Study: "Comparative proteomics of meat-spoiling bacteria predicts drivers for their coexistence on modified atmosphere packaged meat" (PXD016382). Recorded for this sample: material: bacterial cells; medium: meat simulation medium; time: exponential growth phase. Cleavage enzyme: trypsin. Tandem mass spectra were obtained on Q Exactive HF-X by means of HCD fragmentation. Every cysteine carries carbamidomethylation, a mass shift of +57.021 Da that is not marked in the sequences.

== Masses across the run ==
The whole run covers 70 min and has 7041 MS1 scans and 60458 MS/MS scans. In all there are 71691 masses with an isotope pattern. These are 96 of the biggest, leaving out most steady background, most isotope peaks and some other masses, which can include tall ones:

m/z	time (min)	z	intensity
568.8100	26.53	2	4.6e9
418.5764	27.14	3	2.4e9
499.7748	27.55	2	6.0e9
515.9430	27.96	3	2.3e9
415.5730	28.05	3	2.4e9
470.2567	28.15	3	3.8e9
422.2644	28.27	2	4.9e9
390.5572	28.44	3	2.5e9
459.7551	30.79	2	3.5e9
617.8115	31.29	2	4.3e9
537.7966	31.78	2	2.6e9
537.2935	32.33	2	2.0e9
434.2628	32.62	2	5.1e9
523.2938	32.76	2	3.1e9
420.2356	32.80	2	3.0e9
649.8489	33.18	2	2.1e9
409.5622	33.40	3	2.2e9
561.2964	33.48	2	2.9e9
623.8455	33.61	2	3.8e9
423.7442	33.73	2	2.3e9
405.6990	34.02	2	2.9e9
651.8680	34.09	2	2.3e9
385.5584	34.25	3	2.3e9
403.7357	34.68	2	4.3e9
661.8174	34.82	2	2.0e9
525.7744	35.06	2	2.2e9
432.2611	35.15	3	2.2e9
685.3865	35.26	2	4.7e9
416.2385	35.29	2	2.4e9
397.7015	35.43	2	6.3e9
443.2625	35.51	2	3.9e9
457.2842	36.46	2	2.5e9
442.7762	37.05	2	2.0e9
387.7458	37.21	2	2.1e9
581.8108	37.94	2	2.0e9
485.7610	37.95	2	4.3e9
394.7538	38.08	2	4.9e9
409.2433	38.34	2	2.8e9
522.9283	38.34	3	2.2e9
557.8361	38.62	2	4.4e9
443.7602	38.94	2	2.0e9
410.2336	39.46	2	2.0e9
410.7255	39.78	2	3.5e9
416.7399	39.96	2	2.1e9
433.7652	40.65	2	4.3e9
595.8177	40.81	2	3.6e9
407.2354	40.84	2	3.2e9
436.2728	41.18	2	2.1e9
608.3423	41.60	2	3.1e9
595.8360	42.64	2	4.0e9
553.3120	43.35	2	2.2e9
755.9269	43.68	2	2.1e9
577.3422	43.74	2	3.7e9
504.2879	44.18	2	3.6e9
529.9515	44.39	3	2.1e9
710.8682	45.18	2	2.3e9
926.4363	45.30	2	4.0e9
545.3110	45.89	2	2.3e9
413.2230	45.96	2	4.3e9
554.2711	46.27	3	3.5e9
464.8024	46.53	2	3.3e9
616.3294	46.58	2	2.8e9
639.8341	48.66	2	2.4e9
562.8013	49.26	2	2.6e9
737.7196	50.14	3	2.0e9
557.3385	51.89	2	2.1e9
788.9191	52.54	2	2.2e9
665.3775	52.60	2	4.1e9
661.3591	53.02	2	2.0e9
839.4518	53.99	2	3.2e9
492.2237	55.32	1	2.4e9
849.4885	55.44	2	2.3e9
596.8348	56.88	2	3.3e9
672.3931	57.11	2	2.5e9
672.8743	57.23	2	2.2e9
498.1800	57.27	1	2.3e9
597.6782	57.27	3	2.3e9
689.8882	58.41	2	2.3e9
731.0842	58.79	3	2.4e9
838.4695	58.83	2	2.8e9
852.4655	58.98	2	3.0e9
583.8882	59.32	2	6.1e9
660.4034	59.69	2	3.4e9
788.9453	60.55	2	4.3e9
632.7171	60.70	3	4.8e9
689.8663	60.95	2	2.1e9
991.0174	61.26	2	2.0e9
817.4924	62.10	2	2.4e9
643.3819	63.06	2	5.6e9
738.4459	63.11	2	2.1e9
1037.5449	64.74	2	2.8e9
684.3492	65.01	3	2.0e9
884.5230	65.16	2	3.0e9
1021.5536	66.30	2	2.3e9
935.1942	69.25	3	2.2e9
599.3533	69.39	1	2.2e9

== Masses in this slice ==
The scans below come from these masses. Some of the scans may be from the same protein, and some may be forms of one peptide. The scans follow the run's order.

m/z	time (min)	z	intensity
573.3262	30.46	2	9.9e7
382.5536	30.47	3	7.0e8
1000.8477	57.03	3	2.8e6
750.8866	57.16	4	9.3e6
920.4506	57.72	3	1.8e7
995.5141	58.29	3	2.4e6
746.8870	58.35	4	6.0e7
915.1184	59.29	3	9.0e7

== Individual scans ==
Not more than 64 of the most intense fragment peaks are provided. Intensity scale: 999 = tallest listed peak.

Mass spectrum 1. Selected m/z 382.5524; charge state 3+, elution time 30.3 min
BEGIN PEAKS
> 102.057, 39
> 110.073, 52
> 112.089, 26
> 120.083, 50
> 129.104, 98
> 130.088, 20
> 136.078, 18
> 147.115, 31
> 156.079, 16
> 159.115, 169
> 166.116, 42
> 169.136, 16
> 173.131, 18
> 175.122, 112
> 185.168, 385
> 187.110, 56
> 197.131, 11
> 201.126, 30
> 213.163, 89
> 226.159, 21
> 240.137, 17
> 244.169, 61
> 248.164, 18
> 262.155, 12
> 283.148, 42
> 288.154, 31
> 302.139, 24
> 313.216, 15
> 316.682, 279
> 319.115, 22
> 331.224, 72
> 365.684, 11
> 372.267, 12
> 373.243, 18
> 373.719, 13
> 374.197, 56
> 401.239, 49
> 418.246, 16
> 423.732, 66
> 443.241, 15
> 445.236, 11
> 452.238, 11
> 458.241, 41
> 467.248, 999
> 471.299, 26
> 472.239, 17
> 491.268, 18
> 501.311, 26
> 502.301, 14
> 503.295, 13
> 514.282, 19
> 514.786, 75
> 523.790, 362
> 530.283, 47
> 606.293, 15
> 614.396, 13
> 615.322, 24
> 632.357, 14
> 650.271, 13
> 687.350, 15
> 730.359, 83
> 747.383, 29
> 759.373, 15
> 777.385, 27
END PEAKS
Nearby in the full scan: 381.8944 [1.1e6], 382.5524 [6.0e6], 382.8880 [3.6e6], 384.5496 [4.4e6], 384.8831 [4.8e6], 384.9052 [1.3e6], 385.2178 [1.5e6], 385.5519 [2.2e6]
Sequence: VLSVDTAERR (prob. 0.99)
From: 30S ribosomal protein S1 (rpfA, A0A1D2LUN4)
What each peak is:
102.057 imm(E)
112.089 imm(R-NH3)
159.115 int(SV-CO)
166.116 y2++
173.131 int(LS-CO)
175.122 y1
185.168 a2
187.110 int(SV)
201.126 int(LS)
213.163 b2
302.139 int(SVD)
313.216 y2-H2O
316.682 y5++
331.224 y2
365.684 y6-NH3++
374.197 y6++
423.732 y7++
443.241 y3-NH3
458.241 y8-H2O++
467.248 y8++
514.282 y4-NH3
514.786 y9-H2O++
523.790 y9++
632.357 y5
730.359 y6-NH3
747.383 y6

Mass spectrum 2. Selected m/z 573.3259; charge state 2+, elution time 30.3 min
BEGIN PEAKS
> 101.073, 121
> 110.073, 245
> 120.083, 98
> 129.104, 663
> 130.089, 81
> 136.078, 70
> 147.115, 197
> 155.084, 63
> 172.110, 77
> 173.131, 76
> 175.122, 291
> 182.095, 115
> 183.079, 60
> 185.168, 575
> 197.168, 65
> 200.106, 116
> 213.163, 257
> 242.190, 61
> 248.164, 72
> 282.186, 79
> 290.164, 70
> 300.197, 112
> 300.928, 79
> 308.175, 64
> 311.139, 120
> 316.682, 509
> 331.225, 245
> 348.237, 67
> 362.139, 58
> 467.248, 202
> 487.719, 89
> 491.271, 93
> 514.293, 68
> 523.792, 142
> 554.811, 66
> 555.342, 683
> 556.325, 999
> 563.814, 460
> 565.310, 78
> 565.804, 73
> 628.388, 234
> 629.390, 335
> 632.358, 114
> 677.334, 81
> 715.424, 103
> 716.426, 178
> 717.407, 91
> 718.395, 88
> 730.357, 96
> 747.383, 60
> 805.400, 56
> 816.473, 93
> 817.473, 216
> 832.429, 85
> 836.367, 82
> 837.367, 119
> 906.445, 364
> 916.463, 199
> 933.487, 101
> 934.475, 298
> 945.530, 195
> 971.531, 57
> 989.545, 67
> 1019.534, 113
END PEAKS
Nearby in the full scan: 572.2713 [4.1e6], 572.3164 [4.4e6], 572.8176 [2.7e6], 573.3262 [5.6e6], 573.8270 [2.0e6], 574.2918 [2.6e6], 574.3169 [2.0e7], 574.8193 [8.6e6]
The same neutral mass as scan 1, in a different charge state and at about the same time. Shared peaks include scan 1's b2, y1, y2, y5, y5++, y6, y8++ and y9++.
Sequence: VLSVDTAERR (prob. 0.99)
From: 30S ribosomal protein S1 (rpfA, A0A1D2LUN4)
What each peak is:
175.122 y1
185.168 a2
213.163 b2
282.186 b3-H2O
300.197 b3
316.682 y5++
331.225 y2
467.248 y8++
514.293 b5
523.792 y9++
632.358 y5
730.357 y6-NH3
747.383 y6
916.463 y8-NH3
933.487 y8
971.531 b9
Another precursor seems to contribute: KITQADGWTK [z=2] - y1 147.115, b2 242.190, y2 248.164, y4 491.271, y6 677.334, y7 805.400, y8 906.445, y9 1019.534

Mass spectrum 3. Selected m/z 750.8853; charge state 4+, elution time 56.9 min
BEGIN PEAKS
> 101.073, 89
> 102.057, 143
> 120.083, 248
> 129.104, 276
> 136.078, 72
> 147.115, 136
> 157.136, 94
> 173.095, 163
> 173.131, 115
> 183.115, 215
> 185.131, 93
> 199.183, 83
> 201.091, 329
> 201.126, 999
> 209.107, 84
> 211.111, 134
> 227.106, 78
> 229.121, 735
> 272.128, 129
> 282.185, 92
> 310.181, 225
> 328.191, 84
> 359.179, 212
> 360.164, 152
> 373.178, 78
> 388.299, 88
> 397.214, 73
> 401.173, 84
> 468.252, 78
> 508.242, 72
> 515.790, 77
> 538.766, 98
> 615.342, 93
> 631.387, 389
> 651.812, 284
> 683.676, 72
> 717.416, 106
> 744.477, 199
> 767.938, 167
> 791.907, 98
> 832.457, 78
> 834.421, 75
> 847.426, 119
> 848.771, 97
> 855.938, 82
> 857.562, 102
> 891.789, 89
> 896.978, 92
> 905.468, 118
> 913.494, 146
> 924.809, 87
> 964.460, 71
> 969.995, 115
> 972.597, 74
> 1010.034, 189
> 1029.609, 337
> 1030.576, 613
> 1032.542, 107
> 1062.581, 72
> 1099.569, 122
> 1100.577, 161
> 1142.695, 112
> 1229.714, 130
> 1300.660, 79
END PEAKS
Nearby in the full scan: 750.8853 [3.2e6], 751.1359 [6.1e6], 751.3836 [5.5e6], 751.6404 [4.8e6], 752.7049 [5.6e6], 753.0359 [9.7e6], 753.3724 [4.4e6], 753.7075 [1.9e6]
Sequence: EVVESYKM[Oxidation]PEEETGFSLGDLLGADKLK (prob. 0.99)
From: 30S ribosomal protein S1 (rpfA, A0A1D2LUN4)
What each peak is:
102.057 a1
120.083 imm(F)
129.104 y1-H2O
136.078 imm(Y)
147.115 y1
201.126 a2
211.111 b2-H2O
227.106 int(PE)
229.121 b2
310.181 b3-H2O
328.191 b3
373.178 int(SLGD)
388.299 y3
631.387 y6
717.416 y14++
744.477 y7
767.938 y15++
832.457 y16++
848.771 y23+++
857.562 y8
891.789 y24+++
896.978 y17++
924.809 y25+++
964.460 b8-H2O
972.597 y9
1010.034 y19++
1029.609 y10
1142.695 y11
Another precursor seems to contribute: AEAEWNALFASYK [z=2] - b2 201.091, b3 272.128, y3 397.214, b4 401.173, y4 468.252, y8 913.494, y9 1099.569

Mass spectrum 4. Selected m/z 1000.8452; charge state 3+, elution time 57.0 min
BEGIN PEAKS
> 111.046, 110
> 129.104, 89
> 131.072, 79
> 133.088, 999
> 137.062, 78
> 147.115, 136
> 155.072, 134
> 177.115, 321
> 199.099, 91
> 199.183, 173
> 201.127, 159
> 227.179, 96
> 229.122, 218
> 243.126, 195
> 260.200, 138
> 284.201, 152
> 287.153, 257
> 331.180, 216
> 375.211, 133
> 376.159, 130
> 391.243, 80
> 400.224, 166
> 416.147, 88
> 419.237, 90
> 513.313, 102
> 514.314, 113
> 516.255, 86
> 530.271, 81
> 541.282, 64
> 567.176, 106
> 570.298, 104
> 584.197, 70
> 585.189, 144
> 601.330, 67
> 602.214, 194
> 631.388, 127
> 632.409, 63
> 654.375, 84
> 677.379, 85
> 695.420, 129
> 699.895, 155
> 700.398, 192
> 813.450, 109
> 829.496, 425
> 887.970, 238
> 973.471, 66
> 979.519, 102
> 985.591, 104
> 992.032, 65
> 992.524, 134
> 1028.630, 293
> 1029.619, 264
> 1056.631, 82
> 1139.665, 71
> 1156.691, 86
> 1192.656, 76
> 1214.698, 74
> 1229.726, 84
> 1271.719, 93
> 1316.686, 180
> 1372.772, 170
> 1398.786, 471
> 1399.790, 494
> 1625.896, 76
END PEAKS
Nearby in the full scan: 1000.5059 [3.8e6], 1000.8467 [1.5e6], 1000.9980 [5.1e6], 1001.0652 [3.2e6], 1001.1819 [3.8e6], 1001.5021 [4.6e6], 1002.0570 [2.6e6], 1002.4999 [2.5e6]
The same neutral mass as scan 3, in a different charge state and at about the same time. Recurring here: that scan's b2, y1, y6 and y10.
Sequence: EVVESYKM[Oxidation]PEEETGFSLGDLLGADKLK (prob. 0.60)
From: 30S ribosomal protein S1 (rpfA, A0A1D2LUN4), if the peptide is right
What each peak is:
129.104 y1-H2O
147.115 y1
201.127 a2
229.122 b2
260.200 y2
631.388 y6
887.970 y17-H2O++
979.519 prec-CH4SO+++
1029.619 y10
1229.726 y12
Another precursor seems to contribute: IIGMDVTDQPALDKLMIK [z=2] - b2 227.179, b3 284.201, y3 391.243, b5 530.271, y9 1028.630, y10 1156.691, y11 1271.719, y12 1372.772

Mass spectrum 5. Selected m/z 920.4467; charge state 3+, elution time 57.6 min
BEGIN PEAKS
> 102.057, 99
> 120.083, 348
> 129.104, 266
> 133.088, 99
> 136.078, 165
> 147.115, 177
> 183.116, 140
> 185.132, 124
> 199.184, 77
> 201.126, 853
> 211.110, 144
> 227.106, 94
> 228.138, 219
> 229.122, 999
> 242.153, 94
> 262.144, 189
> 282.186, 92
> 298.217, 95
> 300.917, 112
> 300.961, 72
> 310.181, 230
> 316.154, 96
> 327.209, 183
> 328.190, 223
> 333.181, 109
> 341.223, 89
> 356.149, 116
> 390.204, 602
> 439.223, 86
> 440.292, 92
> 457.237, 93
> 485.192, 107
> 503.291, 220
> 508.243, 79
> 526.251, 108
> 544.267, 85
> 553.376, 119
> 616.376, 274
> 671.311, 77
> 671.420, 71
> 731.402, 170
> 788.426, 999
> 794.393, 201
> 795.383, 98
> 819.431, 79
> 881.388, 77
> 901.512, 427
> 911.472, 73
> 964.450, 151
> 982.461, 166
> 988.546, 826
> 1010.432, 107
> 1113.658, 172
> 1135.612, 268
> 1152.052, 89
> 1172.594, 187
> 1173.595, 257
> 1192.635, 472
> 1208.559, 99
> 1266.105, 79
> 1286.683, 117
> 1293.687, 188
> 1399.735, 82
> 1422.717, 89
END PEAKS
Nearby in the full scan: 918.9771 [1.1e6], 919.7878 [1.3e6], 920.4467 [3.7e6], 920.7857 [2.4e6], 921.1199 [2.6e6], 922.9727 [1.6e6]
Against scan 3, this peptide measures about 241.19 Da lighter. The peaks in common include that scan's b2, b3 and y1. Moved by the same mass: that scan's y7 to 503.291 (y5 here), y8 to 616.376 (y6 here), y9 to 731.402 (y7 here), y10 to 788.426 (y8 here), y11 to 901.512 (y9 here).
Sequence: EVVESYKM[Oxidation]PEEETGFSLGDLLGADK (prob. 0.99)
From: 30S ribosomal protein S1 (rpfA, A0A1D2LUN4)
What each peak is:
102.057 a1
120.083 imm(F)
129.104 y1-H2O
136.078 imm(Y)
147.115 y1
201.126 a2
211.110 b2-H2O
227.106 int(PE)
229.122 b2
242.153 int(LGA)
262.144 y2
310.181 b3-H2O
316.154 y3-NH3
328.190 b3
333.181 y3
356.149 int(PEE)
390.204 y4
439.223 b4-H2O
457.237 b4
485.192 int(PEEE)
503.291 y5
508.243 int(ESYK)
526.251 b5-H2O
544.267 b5
616.376 y6
731.402 y7
788.426 y8
901.512 y9
964.450 b8-H2O
982.461 b8
988.546 y10
1135.612 y11
1152.052 y21++
1192.635 y12
1208.559 b10
1266.105 y23++
1293.687 y13
1422.717 y14

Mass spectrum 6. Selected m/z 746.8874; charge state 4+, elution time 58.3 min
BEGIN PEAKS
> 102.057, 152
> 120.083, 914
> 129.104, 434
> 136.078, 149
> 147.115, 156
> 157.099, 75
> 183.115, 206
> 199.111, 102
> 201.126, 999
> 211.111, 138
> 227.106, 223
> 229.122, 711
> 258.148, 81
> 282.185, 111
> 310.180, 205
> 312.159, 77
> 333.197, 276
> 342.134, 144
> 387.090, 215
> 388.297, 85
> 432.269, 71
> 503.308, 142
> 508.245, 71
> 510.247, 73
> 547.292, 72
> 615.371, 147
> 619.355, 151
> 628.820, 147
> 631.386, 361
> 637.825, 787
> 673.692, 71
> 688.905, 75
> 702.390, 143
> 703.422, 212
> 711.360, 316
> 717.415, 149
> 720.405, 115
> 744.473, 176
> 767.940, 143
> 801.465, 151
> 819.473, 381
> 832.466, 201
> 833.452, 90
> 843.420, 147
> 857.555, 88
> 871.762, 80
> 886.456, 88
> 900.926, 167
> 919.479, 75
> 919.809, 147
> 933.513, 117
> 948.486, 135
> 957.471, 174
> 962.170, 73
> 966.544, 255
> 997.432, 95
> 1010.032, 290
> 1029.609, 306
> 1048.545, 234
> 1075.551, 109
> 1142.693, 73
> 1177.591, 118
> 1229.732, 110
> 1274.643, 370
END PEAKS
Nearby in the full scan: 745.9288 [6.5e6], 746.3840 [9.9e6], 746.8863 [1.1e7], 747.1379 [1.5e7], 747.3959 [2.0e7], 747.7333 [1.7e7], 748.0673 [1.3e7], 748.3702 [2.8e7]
Against scan 3, the neutral mass is about 15.99 Da lighter. Recurring here: scan 3's y7, y8, y10, y11, y14++, y15++, y16++ and y19++. Moved by the same mass, divided by the ion's charge: scan 3's y24+++ to 886.456, y25+++ to 919.479.
Sequence: EVVESYKMPEEETGFSLGDLLGADKLK (prob. 0.99)
From: 30S ribosomal protein S1 (rpfA, A0A1D2LUN4)
What each peak is:
102.057 a1
120.083 imm(F)
129.104 y1-H2O
136.078 imm(Y)
147.115 y1
199.111 int(PE-CO)
201.126 a2
211.111 b2-H2O
227.106 int(PE)
229.122 b2
258.148 int(SLG)
310.180 b3-H2O
388.297 y3
508.245 int(ESYK)
510.247 int(SYKM)
615.371 y12++
631.386 y6
673.692 y19+++
688.905 y13++
717.415 y14++
744.473 y7
767.940 y15++
832.466 y16++
857.555 y8
886.456 y24+++
919.479 y25+++
919.809 y25+++ M+1
1010.032 y19++
1029.609 y10
1075.551 y20++
1142.693 y11
1177.591 b21++
1229.732 y12
Another precursor seems to contribute: DKLYVTVFPEDTESIAVWK [z=3] - y2 333.197, y3 432.269, y4 503.308, b5 619.355, y6 703.422, b6 720.405, b7 819.473, y8 933.513, b8 966.544, y9 1048.545, y11 1274.643

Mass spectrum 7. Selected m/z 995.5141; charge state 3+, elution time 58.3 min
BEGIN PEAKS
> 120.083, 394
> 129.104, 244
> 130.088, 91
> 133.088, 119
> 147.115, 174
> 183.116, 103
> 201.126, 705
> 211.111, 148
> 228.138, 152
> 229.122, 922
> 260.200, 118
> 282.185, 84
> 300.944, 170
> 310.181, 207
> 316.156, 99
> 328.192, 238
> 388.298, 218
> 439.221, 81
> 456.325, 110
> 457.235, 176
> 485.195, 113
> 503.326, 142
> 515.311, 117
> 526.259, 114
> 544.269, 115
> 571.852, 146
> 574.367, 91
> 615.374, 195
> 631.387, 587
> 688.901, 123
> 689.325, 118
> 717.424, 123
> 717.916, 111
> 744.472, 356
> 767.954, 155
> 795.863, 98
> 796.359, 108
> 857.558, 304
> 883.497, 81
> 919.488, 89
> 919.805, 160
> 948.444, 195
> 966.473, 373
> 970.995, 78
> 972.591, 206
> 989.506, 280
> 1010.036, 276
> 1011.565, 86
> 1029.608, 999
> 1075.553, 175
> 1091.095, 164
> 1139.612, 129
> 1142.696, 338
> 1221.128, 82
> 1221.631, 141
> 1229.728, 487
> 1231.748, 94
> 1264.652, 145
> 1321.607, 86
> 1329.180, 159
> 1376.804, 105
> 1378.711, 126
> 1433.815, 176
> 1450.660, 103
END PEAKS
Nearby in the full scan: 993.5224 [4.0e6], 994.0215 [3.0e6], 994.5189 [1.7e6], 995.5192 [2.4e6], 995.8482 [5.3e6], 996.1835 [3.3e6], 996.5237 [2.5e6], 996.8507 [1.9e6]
The same neutral mass as scan 6, in a different charge state and at about the same time. The peaks in common include scan 6's y8, y10, y11, y12, y12++, y13++, y19++ and y20++.
Sequence: EVVESYKMPEEETGFSLGDLLGADKLK (prob. 0.99)
From: 30S ribosomal protein S1 (rpfA, A0A1D2LUN4)
What each peak is:
120.083 imm(F)
129.104 y1-H2O
130.088 y1-NH3
147.115 y1
201.126 a2
211.111 b2-H2O
229.122 b2
260.200 y2
310.181 b3-H2O
316.156 int(VES)
328.192 b3
388.298 y3
439.221 b4-H2O
457.235 b4
485.195 int(PEEE)
503.326 y4
515.311 y10++
526.259 b5-H2O
544.269 b5
571.852 y11++
574.367 y5
615.374 y12++
631.387 y6
688.901 y13++
689.325 b6-H2O
744.472 y7
795.863 b14-H2O++
796.359 b14-NH3++
857.558 y8
966.473 b8
972.591 y9
989.506 prec-H2O+++
1010.036 y19++
1029.608 y10
1075.553 y20++
1139.612 y21++
1142.696 y11
1221.128 y22++
1221.631 y22++ M+1
1229.728 y12
1264.652 y23++
1321.607 b11
1329.180 y24++
1376.804 y13
1378.711 y25++
1433.815 y14
1450.660 b12

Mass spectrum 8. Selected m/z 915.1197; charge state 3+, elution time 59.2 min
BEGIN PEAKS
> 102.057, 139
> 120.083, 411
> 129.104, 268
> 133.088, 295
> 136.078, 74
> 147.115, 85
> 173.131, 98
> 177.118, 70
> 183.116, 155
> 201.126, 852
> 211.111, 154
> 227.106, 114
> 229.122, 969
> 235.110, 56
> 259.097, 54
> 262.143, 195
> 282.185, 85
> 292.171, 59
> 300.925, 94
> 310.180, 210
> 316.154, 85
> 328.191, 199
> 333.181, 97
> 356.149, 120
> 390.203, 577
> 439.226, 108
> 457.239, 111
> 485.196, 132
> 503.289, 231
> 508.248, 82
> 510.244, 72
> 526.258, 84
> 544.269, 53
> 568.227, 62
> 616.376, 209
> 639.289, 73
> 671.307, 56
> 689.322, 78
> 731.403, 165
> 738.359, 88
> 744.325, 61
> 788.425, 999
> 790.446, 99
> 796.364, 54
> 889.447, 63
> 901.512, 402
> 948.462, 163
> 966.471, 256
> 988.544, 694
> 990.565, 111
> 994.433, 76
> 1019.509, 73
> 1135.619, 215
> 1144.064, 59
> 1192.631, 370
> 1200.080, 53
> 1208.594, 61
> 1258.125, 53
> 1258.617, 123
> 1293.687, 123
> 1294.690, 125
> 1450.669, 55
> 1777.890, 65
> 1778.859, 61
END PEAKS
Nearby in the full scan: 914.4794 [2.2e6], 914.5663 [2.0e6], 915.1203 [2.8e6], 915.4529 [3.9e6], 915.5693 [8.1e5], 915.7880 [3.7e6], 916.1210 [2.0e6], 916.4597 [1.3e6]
Against scan 5, the neutral mass is about 15.98 Da lighter. The peaks in common include that scan's y6, y7, y8, y9, y10, y11, y12 and y13. Moved by the same mass, divided by the ion's charge: scan 5's b8 to 966.471, y21++ to 1144.064, y23++ to 1258.125.
Sequence: EVVESYKMPEEETGFSLGDLLGADK (prob. 0.99)
From: 30S ribosomal protein S1 (rpfA, A0A1D2LUN4)
What each peak is:
102.057 a1
120.083 imm(F)
129.104 y1-H2O
136.078 imm(Y)
147.115 y1
201.126 a2
211.111 b2-H2O
227.106 int(PE)
229.122 b2
235.110 int(FS)
259.097 int(EE)
262.143 y2
292.171 int(YK)
310.180 b3-H2O
316.154 y3-NH3
328.191 b3
333.181 y3
356.149 int(PEE)
390.203 y4
439.226 b4-H2O
457.239 b4
485.196 int(PEEE)
503.289 y5
508.248 int(ESYK)
510.244 int(SYKM)
526.258 b5-H2O
544.269 b5
616.376 y6
689.322 b6-H2O
731.403 y7
788.425 y8
889.447 y17++
901.512 y9
948.462 b8-H2O
966.471 b8
988.544 y10
1135.619 y11
1144.064 y21++
1192.631 y12
1258.125 y23++
1258.617 y23++ M+1
1293.687 y13
1294.690 y13 M+1
1450.669 b12

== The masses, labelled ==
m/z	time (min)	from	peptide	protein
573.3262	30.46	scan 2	VLSVDTAERR	rpfA
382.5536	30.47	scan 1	VLSVDTAERR	rpfA
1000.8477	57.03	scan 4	EVVESYKM[Oxidation]PEEETGFSLGDLLGADKLK (uncertain)	rpfA, if the peptide is right
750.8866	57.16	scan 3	EVVESYKM[Oxidation]PEEETGFSLGDLLGADKLK	rpfA
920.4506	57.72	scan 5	EVVESYKM[Oxidation]PEEETGFSLGDLLGADK	rpfA
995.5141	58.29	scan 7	EVVESYKMPEEETGFSLGDLLGADKLK	rpfA
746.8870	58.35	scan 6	EVVESYKMPEEETGFSLGDLLGADKLK	rpfA
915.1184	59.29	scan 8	EVVESYKMPEEETGFSLGDLLGADK	rpfA

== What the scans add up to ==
- Scans 1, 2, 3, 5, 6, 7 and 8: 3 peptides of 30S ribosomal protein S1 (rpfA, A0A1D2LUN4). These scans cover residues 327-336 and 361-387 of its 393 residues. Scan 4 may belong here too.